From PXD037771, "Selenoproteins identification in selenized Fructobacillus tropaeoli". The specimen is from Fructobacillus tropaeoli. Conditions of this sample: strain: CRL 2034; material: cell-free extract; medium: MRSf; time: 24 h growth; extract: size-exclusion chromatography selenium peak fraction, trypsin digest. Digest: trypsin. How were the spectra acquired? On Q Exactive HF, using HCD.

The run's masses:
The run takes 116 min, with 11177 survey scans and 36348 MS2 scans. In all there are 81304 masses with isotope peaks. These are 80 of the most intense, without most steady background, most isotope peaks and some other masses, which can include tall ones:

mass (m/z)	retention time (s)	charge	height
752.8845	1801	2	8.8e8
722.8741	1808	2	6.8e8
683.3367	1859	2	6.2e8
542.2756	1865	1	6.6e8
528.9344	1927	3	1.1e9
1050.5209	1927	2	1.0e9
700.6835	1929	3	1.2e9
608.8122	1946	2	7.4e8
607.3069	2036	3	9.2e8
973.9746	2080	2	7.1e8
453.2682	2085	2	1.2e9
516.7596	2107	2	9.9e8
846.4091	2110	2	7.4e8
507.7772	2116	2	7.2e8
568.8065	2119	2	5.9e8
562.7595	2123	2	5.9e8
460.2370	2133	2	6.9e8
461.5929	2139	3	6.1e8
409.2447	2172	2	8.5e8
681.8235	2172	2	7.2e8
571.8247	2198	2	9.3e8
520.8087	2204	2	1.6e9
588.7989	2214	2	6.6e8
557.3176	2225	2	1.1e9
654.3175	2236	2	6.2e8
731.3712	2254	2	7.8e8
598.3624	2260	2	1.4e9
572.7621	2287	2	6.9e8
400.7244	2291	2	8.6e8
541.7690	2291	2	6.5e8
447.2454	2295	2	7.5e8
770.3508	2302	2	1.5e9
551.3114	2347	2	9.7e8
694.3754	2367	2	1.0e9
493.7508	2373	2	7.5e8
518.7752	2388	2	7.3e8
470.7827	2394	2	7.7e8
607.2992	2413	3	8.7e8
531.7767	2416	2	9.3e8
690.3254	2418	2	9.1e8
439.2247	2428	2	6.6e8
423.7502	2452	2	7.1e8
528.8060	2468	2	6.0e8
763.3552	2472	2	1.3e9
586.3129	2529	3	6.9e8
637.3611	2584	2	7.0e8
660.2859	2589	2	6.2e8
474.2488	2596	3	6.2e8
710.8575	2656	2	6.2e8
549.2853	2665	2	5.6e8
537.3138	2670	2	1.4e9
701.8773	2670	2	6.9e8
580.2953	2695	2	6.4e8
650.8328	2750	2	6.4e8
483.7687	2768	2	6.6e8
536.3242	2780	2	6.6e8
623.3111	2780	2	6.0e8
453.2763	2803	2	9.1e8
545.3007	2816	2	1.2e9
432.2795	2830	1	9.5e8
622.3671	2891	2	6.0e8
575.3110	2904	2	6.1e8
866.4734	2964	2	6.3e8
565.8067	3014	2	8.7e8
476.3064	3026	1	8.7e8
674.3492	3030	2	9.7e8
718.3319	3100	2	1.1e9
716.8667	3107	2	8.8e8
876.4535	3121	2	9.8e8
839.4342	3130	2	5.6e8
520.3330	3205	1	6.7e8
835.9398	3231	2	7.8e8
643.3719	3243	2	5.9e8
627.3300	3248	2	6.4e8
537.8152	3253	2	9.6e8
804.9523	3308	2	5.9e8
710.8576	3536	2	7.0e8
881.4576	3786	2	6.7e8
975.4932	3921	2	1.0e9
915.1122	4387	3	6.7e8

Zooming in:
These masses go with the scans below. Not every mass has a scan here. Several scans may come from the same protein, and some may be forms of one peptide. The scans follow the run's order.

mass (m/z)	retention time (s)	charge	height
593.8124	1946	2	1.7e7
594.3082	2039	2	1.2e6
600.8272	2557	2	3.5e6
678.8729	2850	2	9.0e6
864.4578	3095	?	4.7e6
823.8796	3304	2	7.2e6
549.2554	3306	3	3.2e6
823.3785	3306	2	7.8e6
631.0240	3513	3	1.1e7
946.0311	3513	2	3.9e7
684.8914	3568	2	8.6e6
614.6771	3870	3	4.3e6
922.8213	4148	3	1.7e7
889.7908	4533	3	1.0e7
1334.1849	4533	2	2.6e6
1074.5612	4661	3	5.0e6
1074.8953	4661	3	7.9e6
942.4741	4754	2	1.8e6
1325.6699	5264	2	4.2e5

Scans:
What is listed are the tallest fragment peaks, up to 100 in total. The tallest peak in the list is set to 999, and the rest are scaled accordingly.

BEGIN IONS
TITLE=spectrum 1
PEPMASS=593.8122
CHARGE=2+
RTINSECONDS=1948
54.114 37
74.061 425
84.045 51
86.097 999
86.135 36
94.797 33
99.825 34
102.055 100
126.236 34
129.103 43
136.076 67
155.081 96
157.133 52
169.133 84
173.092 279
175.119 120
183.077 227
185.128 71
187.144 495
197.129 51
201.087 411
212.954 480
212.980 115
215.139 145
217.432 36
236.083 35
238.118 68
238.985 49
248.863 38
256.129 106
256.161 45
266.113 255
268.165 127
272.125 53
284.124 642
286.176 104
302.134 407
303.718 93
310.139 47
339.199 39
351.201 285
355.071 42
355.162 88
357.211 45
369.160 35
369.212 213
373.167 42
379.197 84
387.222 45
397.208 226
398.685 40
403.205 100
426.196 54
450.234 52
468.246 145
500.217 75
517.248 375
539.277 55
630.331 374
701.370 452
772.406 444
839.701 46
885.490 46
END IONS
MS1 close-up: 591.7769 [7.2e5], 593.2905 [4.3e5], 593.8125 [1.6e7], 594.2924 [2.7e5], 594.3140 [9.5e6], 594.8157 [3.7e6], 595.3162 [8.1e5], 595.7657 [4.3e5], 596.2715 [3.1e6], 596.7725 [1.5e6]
Matched peaks:
175.12 y1
403.21 y3
517.25 y4
630.33 y5
701.37 y6
772.41 y7
885.49 y8
201.09 b2
302.13 b3
500.22 y4-NH3
183.08 b2-H2O
284.12 b3-H2O
397.21 b4-H2O
468.25 b5-H2O
539.28 b6-H2O
102.06 a1
173.09 a2
157.13 internal IA-CO
185.13 internal IA
187.14 internal TI-CO
197.13 internal TI-H2O
215.14 internal TI
268.17 internal ATI-H2O
286.18 internal ATI
357.21 internal ATIA
74.06 immonium T
84.05 immonium E-H2O
86.10 immonium L/I
Assignment: EATIAAINNNR, very strong, 99%

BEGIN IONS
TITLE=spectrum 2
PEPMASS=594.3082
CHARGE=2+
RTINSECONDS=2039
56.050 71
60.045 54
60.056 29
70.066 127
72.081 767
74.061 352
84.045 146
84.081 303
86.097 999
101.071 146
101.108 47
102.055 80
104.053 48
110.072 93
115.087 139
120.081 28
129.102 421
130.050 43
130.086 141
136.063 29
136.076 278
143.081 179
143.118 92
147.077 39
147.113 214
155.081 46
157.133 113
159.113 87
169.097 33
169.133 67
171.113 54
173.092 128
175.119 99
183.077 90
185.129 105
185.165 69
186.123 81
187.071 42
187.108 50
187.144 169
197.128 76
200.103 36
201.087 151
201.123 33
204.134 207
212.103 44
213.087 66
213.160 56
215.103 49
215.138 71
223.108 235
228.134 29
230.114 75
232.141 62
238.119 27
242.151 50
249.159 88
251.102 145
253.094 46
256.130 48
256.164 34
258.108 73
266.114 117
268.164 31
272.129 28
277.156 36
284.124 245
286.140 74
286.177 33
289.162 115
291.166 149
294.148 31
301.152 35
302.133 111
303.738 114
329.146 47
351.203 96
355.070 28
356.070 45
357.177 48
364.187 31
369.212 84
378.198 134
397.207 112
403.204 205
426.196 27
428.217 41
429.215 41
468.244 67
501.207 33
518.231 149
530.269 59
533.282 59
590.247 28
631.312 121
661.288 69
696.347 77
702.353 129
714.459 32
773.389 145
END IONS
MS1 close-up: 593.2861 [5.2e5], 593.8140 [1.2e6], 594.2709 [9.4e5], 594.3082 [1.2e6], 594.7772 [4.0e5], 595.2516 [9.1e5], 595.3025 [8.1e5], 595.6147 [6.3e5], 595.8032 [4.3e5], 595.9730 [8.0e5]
Relative to scan 1, this peptide measures about 0.99 Da heavier. Recurring here: scan 1's b2, b3, y1 and y3. Moved by the same mass: that scan's y4 to 518.23, y5 to 631.31, y6 to 702.35, y7 to 773.39.
Matched peaks:
175.12 y1
289.16 y2
403.20 y3
518.23 y4
631.31 y5
702.35 y6
773.39 y7
201.09 b2
302.13 b3
501.21 y4-NH3
183.08 b2-H2O
284.12 b3-H2O
397.21 b4-H2O
468.24 b5-H2O
102.06 a1
173.09 a2
256.16 internal IAA
268.16 internal ATI-H2O
286.18 internal ATI
74.06 immonium T
84.05 immonium E-H2O
86.10 immonium L/I
Assignment: EATIAAIN[Deamidated]NNR, strong, 90%

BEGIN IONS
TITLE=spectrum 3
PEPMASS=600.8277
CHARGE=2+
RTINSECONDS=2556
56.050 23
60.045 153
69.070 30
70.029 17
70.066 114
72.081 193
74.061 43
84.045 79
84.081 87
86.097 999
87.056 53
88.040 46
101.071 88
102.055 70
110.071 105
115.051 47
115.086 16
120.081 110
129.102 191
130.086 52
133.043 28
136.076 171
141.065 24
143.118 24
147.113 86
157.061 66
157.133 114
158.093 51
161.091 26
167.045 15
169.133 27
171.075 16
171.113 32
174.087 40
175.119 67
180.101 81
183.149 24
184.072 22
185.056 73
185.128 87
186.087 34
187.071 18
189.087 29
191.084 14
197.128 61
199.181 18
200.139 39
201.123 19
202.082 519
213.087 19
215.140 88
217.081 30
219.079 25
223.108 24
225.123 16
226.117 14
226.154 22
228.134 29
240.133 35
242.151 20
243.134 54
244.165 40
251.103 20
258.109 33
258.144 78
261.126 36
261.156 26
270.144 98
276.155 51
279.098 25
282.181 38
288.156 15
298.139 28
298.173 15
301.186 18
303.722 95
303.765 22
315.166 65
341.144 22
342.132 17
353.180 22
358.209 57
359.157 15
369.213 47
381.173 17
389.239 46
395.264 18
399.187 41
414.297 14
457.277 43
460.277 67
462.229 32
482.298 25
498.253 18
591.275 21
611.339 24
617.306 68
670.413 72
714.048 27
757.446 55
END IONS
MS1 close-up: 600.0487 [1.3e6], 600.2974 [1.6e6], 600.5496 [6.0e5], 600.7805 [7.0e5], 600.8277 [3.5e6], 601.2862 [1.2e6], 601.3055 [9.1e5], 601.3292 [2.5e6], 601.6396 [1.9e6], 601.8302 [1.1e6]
Matched peaks:
147.11 y1
276.16 y2
389.24 y3
460.28 y4
670.41 y6
757.45 y7
202.08 b2
315.17 b3
129.10 y1-H2O
130.09 y1-NH3
258.14 y2-H2O
184.07 b2-H2O
185.06 b2-NH3
298.14 b3-NH3
60.05 a1
174.09 a2
157.13 internal IA-CO
185.13 internal IA
189.09 internal ES-CO
200.14 internal NL-CO
215.14 internal LE-CO
217.08 internal ES
225.12 internal LE-H2O
228.13 internal NL
243.13 internal LE
282.18 internal PIA
369.21 internal SPIA
395.26 internal PIAI
70.07 immonium P
84.05 immonium E-H2O
84.08 immonium K-NH3
86.10 immonium L/I
87.06 immonium N
102.06 immonium E
Assignment: SNLESPIAIEK, very strong, 99%

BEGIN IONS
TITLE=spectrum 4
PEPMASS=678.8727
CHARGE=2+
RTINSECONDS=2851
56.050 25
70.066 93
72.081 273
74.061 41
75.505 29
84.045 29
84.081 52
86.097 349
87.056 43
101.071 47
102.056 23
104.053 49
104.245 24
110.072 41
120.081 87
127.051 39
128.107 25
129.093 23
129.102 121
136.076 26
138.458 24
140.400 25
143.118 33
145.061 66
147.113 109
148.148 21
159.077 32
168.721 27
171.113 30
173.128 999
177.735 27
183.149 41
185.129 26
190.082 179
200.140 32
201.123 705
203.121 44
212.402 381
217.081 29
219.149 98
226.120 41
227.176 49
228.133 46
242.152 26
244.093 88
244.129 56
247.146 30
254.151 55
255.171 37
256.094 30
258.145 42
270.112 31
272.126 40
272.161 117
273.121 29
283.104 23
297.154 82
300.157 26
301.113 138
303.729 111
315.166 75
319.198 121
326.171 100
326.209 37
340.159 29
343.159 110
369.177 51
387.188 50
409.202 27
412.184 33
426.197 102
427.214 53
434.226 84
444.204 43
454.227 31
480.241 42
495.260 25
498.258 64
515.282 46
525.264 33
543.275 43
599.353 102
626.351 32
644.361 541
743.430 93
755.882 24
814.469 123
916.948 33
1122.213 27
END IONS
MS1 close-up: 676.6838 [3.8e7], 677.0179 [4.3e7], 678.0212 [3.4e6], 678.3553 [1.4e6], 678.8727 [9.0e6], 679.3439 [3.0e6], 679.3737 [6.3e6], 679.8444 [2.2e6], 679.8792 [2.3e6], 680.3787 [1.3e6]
Matched peaks:
147.11 y1
319.20 y3
434.23 y4
644.36 y6
743.43 y7
814.47 y8
201.12 b2
272.16 b3
387.19 b4
444.20 b5
543.28 b6
129.10 y1-H2O
200.14 y2-H2O
626.35 y6-H2O
254.15 b3-H2O
369.18 b4-H2O
426.20 b5-H2O
525.26 b6-H2O
173.13 a2
515.28 a6
143.12 internal VA-CO
171.11 internal VA
185.13 internal LA
217.08 internal DT
228.13 internal GVA
244.09 internal ADG
272.13 internal DGV
300.16 internal LAD
326.17 internal PID
343.16 internal ADGV
498.26 internal PIDTA
70.07 immonium P
72.08 immonium V
74.06 immonium T
84.08 immonium K-NH3
86.10 immonium L/I
Assignment: SLADGVAVPIDTAK, very strong, 99%

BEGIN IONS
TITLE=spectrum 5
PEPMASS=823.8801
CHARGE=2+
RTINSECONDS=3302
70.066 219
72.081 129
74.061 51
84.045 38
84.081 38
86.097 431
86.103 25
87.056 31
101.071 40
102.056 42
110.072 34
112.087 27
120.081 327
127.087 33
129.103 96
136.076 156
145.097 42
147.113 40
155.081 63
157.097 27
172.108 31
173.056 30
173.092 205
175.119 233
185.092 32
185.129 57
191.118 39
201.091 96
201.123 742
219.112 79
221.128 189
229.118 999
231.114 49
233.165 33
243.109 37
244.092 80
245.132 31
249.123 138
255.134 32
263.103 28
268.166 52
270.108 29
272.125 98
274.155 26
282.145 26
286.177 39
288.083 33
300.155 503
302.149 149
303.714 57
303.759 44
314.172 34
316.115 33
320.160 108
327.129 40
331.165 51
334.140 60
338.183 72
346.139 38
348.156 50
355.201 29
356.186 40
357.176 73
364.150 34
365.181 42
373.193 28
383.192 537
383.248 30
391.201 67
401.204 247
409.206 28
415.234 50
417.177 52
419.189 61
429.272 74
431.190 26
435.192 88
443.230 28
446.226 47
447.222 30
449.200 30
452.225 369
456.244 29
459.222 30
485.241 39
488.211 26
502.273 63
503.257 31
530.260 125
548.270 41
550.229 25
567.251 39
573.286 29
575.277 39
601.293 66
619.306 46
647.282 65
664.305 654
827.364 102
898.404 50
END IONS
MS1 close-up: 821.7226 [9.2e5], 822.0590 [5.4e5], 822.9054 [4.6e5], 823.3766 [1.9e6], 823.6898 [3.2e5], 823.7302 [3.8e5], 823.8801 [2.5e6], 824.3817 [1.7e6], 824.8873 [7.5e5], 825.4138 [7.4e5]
Matched peaks:
175.12 y1
338.18 y2
452.23 y3
567.25 y4
664.31 y5
827.36 y6
898.40 y7
229.12 b2
300.16 b3
401.20 b4
548.27 b5
619.31 b6
550.23 y4-NH3
647.28 y5-NH3
282.15 b3-H2O
383.19 b4-H2O
530.26 b5-H2O
601.29 b6-H2O
201.12 a2
145.10 internal AT-CO
155.08 internal AT-H2O
173.09 internal AT
185.13 internal LA
191.12 internal FA-CO
219.11 internal FA
221.13 internal TF-CO
231.11 internal TF-H2O
249.12 internal TF
268.17 internal LAT-H2O
272.13 internal AEA
286.18 internal LAT
302.15 internal ATF-H2O
320.16 internal ATF
327.13 internal PDN
346.14 internal EAY-H2O
348.16 internal FAE
364.15 internal EAY
391.20 internal ATFA
419.19 internal FAEA
449.20 internal TFAE
70.07 immonium P
74.06 immonium T
84.05 immonium E-H2O
86.10 immonium L/I
87.06 immonium N
102.06 immonium E
112.09 immonium R-NH3
120.08 immonium F
136.08 immonium Y
Assignment: DLATFAEAYPDNYR with an M+1 precursor, very strong, 99%

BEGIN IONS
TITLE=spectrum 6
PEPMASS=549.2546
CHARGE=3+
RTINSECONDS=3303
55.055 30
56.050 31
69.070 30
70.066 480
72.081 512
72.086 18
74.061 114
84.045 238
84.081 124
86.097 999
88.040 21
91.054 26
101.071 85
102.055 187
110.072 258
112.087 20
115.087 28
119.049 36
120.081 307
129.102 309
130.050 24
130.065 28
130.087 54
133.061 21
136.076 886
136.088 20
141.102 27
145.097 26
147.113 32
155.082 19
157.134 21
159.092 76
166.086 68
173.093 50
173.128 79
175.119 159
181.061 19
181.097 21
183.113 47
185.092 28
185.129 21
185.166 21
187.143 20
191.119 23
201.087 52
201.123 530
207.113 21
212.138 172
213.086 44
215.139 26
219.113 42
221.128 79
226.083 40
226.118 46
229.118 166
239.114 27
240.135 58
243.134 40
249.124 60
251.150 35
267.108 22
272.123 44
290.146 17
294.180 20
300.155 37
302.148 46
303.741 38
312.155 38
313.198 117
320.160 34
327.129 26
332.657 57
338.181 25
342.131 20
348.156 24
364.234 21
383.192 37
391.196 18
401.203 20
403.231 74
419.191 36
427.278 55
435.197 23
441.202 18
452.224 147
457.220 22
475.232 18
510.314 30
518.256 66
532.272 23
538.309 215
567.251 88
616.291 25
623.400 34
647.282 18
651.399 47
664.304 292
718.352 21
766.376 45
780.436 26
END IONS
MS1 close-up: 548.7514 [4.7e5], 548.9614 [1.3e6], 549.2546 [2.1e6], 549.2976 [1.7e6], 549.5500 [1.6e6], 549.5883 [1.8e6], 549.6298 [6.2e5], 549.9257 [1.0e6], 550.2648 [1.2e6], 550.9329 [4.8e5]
Matched peaks:
175.12 y1
338.18 y2
452.22 y3
567.25 y4
664.30 y5
332.66 y5^2
229.12 b2
300.16 b3
401.20 b4
435.20 y3-NH3
647.28 y5-NH3
383.19 b4-H2O
88.04 a1
201.12 a2
145.10 internal AT-CO
155.08 internal AT-H2O
157.13 internal LA-CO
173.09 internal AT
185.09 internal PD-CO
185.13 internal LA
191.12 internal FA-CO
201.09 internal AE
213.09 internal PD
219.11 internal FA
221.13 internal TF-CO
249.12 internal TF
272.12 internal AEA
302.15 internal ATF-H2O
320.16 internal ATF
327.13 internal PDN
348.16 internal FAE
391.20 internal ATFA
419.19 internal FAEA
70.07 immonium P
74.06 immonium T
84.05 immonium E-H2O
86.10 immonium L/I
102.06 immonium E
112.09 immonium R-NH3
120.08 immonium F
136.08 immonium Y
Assignment: DLATFAEAYPDNYR, very strong, 99%

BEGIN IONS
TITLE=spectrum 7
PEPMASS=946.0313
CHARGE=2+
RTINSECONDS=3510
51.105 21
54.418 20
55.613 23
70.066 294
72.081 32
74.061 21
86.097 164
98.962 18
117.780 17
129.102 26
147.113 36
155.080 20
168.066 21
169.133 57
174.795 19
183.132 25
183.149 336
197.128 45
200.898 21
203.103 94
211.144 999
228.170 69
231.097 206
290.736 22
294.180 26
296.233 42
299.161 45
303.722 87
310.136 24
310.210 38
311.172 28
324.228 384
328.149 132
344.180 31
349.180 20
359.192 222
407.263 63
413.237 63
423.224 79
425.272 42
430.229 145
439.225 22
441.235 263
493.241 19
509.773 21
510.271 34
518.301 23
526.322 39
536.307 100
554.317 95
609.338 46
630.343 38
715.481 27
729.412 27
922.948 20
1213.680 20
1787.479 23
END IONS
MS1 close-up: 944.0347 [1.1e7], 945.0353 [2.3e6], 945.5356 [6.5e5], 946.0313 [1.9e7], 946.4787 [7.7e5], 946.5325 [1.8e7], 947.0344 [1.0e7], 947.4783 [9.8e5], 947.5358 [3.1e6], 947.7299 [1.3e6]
Matched peaks:
147.11 y1
359.19 y3
430.23 y4
630.34 y6
729.41 y7
231.10 b2
328.15 b3
441.24 b4
554.32 b5
129.10 y1-H2O
310.14 b3-H2O
423.22 b4-H2O
536.31 b5-H2O
74.06 a1
203.10 a2
413.24 a4
526.32 a5
169.13 internal PV-CO
183.15 internal PL-CO
197.13 internal PV
211.14 internal PL
310.21 internal LPV
311.17 internal PVN
324.23 internal PLL
609.34 internal PVNQAV
70.07 immonium P
72.08 immonium V
86.10 immonium L/I
Assignment: TEPLLPVNQAVVSIAPDK, very strong, 99%

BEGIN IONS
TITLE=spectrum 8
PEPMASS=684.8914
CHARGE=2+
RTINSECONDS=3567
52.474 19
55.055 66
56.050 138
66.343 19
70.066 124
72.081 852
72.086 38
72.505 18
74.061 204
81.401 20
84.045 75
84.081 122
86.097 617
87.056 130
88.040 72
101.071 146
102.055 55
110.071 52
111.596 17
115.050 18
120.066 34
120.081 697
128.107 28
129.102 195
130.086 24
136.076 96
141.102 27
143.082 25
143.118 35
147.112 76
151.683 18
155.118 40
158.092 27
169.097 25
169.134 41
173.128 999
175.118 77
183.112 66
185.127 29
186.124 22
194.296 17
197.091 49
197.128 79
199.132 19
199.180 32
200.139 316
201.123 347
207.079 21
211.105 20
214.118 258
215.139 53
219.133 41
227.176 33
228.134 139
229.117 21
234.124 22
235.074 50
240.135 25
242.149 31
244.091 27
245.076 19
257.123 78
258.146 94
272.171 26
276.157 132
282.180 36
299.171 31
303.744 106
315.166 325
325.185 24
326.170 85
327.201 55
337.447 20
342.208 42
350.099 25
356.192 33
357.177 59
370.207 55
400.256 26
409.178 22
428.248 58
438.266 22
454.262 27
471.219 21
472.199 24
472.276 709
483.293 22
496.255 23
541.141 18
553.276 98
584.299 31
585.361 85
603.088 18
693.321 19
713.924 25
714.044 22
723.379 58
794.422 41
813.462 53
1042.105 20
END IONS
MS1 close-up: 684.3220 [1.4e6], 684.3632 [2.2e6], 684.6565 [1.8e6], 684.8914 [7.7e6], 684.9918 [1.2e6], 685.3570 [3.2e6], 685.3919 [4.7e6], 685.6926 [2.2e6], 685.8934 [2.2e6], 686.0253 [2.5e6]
Matched peaks:
147.11 y1
276.16 y2
472.28 y4
585.36 y5
813.46 y7
201.12 b2
315.17 b3
428.25 b4
129.10 y1-H2O
130.09 y1-NH3
258.15 y2-H2O
454.26 y4-H2O
183.11 b2-H2O
74.06 a1
173.13 a2
400.26 a4
169.13 internal PV-CO
186.12 internal VN-CO
197.13 internal PV
199.18 internal LL-CO
200.14 internal NL-CO
214.12 internal VN
227.18 internal LL
228.13 internal NL
229.12 internal DL
242.15 internal LQ
244.09 internal QD
326.17 internal PVE
327.20 internal VNL
356.19 internal NLQ
357.18 internal LQD
471.22 internal NLQD
70.07 immonium P
72.08 immonium V
84.05 immonium E-H2O
84.08 immonium K-NH3
86.10 immonium L/I
87.06 immonium N
88.04 immonium D
101.07 immonium Q
102.06 immonium E
Assignment: TVNLQDLLPVEK, very strong, 99%
Probably mixed in: M[Oxidation]SDEEIKNFFAGLGYSAR [z=3] - y1 175.12, b2 235.07, b3 350.10, y4 496.26, y5 553.28, y7 723.38

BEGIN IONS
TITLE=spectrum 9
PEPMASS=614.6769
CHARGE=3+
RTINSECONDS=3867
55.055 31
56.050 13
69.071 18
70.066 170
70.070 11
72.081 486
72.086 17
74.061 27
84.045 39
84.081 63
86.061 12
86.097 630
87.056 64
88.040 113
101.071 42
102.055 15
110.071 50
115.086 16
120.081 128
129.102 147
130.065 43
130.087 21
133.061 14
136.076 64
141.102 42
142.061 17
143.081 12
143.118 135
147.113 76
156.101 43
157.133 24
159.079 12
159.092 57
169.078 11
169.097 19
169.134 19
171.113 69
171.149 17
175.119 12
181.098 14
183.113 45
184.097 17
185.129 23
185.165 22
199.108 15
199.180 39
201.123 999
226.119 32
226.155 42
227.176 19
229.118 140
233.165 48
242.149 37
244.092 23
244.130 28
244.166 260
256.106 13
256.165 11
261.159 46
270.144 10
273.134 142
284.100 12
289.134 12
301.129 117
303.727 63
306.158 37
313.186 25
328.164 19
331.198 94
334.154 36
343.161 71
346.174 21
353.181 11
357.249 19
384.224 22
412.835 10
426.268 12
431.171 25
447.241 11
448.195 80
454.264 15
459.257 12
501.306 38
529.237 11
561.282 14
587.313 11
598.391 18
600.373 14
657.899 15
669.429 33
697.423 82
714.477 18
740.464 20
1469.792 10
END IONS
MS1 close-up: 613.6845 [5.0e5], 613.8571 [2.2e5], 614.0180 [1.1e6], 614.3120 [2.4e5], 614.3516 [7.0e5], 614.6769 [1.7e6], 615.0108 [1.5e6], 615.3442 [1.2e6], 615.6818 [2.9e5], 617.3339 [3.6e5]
Matched peaks:
147.11 y1
74.06 y1^2
244.17 y2
331.20 y3
501.31 y5
600.37 y6
697.42 y7
229.12 b2
343.16 b3
529.24 b4
129.10 y1-H2O
130.09 y1-NH3
226.16 y2-H2O
313.19 y3-H2O
426.27 y4-H2O
242.15 y5-H2O^2
88.04 a1
201.12 a2
143.12 internal GI-CO
171.11 internal GI
199.18 internal LL-CO
227.18 internal LL
233.17 internal FL-CO
244.13 internal DK
261.16 internal FL
273.13 internal NW-CO
301.13 internal NW
306.16 internal WF-CO
334.15 internal WF
447.24 internal WFL
448.20 internal NWF
454.26 internal LDKP
561.28 internal INWF
70.07 immonium P
72.08 immonium V
84.08 immonium K-NH3
86.10 immonium L/I
87.06 immonium N
120.08 immonium F
159.09 immonium W
Assignment: DINWFLLDKPVGISPK, very strong, 99%

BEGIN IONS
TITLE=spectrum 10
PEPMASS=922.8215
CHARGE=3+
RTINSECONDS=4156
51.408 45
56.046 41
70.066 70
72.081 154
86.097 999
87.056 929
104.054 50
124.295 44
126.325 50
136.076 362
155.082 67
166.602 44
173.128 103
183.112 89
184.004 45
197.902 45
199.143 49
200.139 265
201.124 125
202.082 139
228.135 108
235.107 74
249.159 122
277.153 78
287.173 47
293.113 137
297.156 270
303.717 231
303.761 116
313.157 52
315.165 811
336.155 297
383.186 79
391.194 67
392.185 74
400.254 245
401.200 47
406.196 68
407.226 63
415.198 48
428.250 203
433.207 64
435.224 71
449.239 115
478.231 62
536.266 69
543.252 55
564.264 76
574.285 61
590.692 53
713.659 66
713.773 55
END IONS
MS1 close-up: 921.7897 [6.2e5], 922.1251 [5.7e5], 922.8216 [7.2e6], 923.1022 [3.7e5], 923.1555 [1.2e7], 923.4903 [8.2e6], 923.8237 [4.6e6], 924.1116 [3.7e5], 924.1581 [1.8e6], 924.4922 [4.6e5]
Matched peaks:
86.10 immonium L/I
136.08 immonium Y
Assignment: AIDQGTQLEDLELLAREKGAYYLR with an M+1 precursor, very weak, 25%

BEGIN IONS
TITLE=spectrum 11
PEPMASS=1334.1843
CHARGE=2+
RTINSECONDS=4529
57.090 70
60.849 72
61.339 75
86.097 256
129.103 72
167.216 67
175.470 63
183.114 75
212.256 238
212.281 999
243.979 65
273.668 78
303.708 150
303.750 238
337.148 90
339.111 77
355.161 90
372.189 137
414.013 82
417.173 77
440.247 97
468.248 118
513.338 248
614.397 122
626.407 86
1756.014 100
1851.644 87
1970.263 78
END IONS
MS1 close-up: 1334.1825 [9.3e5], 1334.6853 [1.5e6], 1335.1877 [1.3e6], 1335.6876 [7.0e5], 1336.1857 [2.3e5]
Matched peaks:
513.34 y5
614.40 y6
372.19 b4
129.10 y1-H2O
355.16 b4-NH3
468.25 b5-NH3
86.10 immonium L/I
Assignment: QVSGIEDLTFLTFGEPGFDTPAVVK, weak, 60%

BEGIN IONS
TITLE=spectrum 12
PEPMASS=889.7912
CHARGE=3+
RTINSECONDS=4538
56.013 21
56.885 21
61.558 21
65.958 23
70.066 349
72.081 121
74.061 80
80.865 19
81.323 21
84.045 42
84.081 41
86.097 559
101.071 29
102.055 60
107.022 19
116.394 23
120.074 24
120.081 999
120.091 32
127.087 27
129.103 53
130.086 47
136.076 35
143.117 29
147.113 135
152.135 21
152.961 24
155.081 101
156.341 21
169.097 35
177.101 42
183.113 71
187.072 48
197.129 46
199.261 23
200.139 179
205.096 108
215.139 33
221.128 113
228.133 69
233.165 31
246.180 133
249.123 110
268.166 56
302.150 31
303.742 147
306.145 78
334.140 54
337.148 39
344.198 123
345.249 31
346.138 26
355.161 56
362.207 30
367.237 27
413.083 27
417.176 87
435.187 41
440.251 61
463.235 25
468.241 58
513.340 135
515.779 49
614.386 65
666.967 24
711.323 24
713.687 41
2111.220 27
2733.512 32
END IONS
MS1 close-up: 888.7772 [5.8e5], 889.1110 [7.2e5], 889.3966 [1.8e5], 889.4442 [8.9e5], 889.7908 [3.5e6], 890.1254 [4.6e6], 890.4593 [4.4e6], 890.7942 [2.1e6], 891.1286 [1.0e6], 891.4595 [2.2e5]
Matched peaks:
147.11 y1
74.06 y1^2
246.18 y2
345.25 y3
513.34 y5
614.39 y6
515.78 y10^2
228.13 b2
129.10 y1-H2O
130.09 y1-NH3
355.16 b4-NH3
468.24 b5-NH3
711.32 b7-H2O
101.07 a1
200.14 a2
127.09 internal PG-CO
155.08 internal PG
169.10 internal PA
177.10 internal FG-CO
187.07 internal GE
197.13 internal LT-H2O
205.10 internal FG
215.14 internal LT
221.13 internal TF-CO
249.12 internal TF
268.17 internal PAV
302.15 internal PGF
306.15 internal TFG
334.14 internal FGE
344.20 internal LTF-H2O
362.21 internal LTF
417.18 internal PGFD
435.19 internal TFGE
70.07 immonium P
72.08 immonium V
84.05 immonium E-H2O
84.08 immonium K-NH3
86.10 immonium L/I
102.06 immonium E
120.08 immonium F
Assignment: QVSGIEDLTFLTFGEPGFDTPAVVK, strong, 90%

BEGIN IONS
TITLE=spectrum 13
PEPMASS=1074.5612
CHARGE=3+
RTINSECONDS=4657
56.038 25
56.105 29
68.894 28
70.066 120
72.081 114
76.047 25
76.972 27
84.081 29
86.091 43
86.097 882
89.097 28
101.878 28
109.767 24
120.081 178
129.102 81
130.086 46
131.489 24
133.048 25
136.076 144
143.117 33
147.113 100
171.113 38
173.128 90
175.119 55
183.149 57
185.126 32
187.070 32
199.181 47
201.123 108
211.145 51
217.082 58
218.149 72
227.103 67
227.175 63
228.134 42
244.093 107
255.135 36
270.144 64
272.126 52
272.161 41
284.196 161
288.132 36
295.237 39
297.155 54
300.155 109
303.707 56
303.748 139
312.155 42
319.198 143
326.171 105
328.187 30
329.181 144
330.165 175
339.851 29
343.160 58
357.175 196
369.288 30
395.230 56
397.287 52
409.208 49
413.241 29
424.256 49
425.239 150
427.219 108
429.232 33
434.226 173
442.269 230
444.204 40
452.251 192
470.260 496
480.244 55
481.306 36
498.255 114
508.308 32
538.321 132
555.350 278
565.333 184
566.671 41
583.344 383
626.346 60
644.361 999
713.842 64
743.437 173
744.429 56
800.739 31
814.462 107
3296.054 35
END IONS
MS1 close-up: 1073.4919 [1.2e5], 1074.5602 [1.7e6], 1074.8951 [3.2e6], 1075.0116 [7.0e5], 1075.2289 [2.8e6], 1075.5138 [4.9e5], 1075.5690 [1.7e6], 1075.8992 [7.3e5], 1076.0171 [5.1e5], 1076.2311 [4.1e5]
Against scan 4, this peptide measures about 1864.93 Da heavier. The peaks in common include that scan's y1, y3, y4, y6, y7 and y8.
Matched peaks:
147.11 y1
218.15 y2
319.20 y3
434.23 y4
644.36 y6
743.44 y7
814.46 y8
187.07 b2
244.09 b3
357.18 b4
470.26 b5
583.34 b6
129.10 y1-H2O
130.09 y1-NH3
201.12 y2-NH3
626.35 y6-H2O
452.25 b5-H2O
565.33 b6-H2O
329.18 a4
442.27 a5
555.35 a6
143.12 internal GL-CO
171.11 internal GL
183.15 internal IP-CO
185.13 internal LA
199.18 internal LL-CO
211.15 internal IP
217.08 internal DT
227.10 internal PE
227.18 internal LL
228.13 internal GVA
272.13 internal DGV
272.16 internal ASL
284.20 internal GLL
300.16 internal EGL
312.16 internal IDT-H2O
326.17 internal PID
330.17 internal IDT
343.16 internal ADGV
413.24 internal EGLL
425.24 internal VPID
427.22 internal PIDT
498.26 internal PIDTA
70.07 immonium P
72.08 immonium V
84.08 immonium K-NH3
86.10 immonium L/I
120.08 immonium F
136.08 immonium Y
Assignment: GEGLLIPEPAYGSYFASLSLADGVAVPIDTAK, strong, 90%

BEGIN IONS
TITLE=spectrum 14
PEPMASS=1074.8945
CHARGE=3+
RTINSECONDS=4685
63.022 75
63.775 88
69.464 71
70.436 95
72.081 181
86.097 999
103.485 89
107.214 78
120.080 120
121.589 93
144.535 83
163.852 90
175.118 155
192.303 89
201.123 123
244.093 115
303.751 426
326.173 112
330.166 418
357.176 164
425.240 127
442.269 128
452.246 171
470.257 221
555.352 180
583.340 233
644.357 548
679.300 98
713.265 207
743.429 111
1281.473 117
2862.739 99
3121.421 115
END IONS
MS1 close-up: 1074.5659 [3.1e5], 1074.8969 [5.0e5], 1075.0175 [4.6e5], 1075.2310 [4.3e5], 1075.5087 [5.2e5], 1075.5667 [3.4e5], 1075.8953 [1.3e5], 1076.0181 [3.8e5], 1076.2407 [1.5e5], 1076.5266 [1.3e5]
Matched peaks:
644.36 y6
743.43 y7
244.09 b3
357.18 b4
470.26 b5
583.34 b6
201.12 y2-NH3
452.25 b5-H2O
330.17 internal IDT
425.24 internal VPID
72.08 immonium V
86.10 immonium L/I
120.08 immonium F
Assignment: GEGLLIPEPAYGSYFASLSLADGVAVPIDTAK with an M+1 precursor, weak, 60%

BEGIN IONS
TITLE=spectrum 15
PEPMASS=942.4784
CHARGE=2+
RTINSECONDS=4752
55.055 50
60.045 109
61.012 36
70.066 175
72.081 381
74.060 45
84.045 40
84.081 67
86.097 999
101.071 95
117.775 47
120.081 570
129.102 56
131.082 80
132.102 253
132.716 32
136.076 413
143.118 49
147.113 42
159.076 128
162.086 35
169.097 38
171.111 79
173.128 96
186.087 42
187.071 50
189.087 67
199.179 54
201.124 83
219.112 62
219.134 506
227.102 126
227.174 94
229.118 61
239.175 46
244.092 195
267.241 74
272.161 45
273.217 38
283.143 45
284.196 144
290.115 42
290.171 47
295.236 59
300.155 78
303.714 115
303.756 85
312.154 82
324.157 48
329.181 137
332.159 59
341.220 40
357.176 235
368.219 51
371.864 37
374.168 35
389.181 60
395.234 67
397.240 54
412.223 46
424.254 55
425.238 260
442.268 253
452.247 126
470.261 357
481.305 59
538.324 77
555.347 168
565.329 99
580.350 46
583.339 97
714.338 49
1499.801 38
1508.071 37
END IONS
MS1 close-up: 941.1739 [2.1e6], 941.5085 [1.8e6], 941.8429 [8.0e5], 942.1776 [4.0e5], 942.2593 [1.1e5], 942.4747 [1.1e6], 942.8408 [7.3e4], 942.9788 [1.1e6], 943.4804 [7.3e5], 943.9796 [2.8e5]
Against scan 13, this peptide measures about 1337.72 Da lighter. Recurring here: that scan's b2, b3, b4, b5 and b6.
Matched peaks:
132.10 y1
219.13 y2
290.17 y3
187.07 b2
244.09 b3
357.18 b4
470.26 b5
583.34 b6
201.12 y2-H2O
272.16 y3-H2O
452.25 b5-H2O
565.33 b6-H2O
159.08 a2
329.18 a4
442.27 a5
555.35 a6
143.12 internal GL-CO
169.10 internal PA
171.11 internal GL
199.18 internal LL-CO
219.11 internal FA
227.10 internal PE
227.17 internal LL
284.20 internal GLL
300.16 internal EGL
324.16 internal PEP
332.16 internal PAY
389.18 internal PAYG
60.05 immonium S
70.07 immonium P
84.05 immonium E-H2O
86.10 immonium L/I
120.08 immonium F
136.08 immonium Y
Assignment: GEGLLIPEPAYGSYFASL, strong, 90%

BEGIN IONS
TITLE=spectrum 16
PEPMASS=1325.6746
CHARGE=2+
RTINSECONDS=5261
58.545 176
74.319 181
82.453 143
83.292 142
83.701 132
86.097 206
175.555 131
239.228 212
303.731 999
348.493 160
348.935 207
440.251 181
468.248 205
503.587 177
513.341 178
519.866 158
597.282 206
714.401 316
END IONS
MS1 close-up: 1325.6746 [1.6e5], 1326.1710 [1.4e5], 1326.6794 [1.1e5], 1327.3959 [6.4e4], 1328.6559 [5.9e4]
Matched peaks:
513.34 y5
468.25 b5
597.28 b6
440.25 a5
86.10 immonium L/I
Assignment: [Gln->pyro-Glu]-QVSGIEDLTFLTFGEPGFDTPAVVK, weak, 60%

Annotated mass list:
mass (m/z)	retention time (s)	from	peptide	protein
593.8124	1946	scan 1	EATIAAINNNR	Aminotransferase (A0ABN9YIY4)
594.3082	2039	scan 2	EATIAAIN[Deamidated]NNR	Aminotransferase (A0ABN9YIY4)
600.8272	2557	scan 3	SNLESPIAIEK	carbonic anhydrase (A0A3F3H274)
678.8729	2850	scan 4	SLADGVAVPIDTAK	Aminotransferase (A0ABN9YIY4)
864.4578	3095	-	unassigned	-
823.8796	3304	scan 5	DLATFAEAYPDNYR with an M+1 precursor	carbonic anhydrase (A0A3F3H274)
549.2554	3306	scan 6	DLATFAEAYPDNYR	carbonic anhydrase (A0A3F3H274)
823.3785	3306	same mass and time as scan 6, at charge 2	DLATFAEAYPDNYR	carbonic anhydrase (A0A3F3H274)
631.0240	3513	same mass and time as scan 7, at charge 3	TEPLLPVNQAVVSIAPDK	Aminotransferase (A0ABN9YIY4)
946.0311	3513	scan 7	TEPLLPVNQAVVSIAPDK	Aminotransferase (A0ABN9YIY4)
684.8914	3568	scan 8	TVNLQDLLPVEK	carbonic anhydrase (A0A3F3H274)
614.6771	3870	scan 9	DINWFLLDKPVGISPK	carbonic anhydrase (A0A3F3H274)
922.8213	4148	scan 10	AIDQGTQLEDLELLAREKGAYYLR with an M+1 precursor (only a guess)	-
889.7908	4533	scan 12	QVSGIEDLTFLTFGEPGFDTPAVVK	Aminotransferase (A0ABN9YIY4)
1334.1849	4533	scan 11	QVSGIEDLTFLTFGEPGFDTPAVVK (uncertain)	Aminotransferase (A0ABN9YIY4), if the peptide is right
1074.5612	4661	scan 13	GEGLLIPEPAYGSYFASLSLADGVAVPIDTAK	Aminotransferase (A0ABN9YIY4)
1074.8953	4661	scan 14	GEGLLIPEPAYGSYFASLSLADGVAVPIDTAK with an M+1 precursor (uncertain)	Aminotransferase (A0ABN9YIY4), if the peptide is right
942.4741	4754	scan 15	GEGLLIPEPAYGSYFASL	Aminotransferase (A0ABN9YIY4)
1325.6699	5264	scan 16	[Gln->pyro-Glu]-QVSGIEDLTFLTFGEPGFDTPAVVK (uncertain)	Aminotransferase (A0ABN9YIY4), if the peptide is right

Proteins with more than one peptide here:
- Scans 1, 2, 4, 7, 12, 13 and 15: 6 peptides of Aminotransferase (R53137_KAKDMLNK_00131, A0ABN9YIY4). These scans cover residues 2-19, 26-61 and 116-147 of its 395 residues. Scans 11, 14 and 16 may belong here too.
- Scans 3, 5, 6, 8 and 9: 4 peptides of carbonic anhydrase (FTRO_0070350, A0A3F3H274). These scans cover residues 18-28, 135-146 and 164-193 of its 215 residues.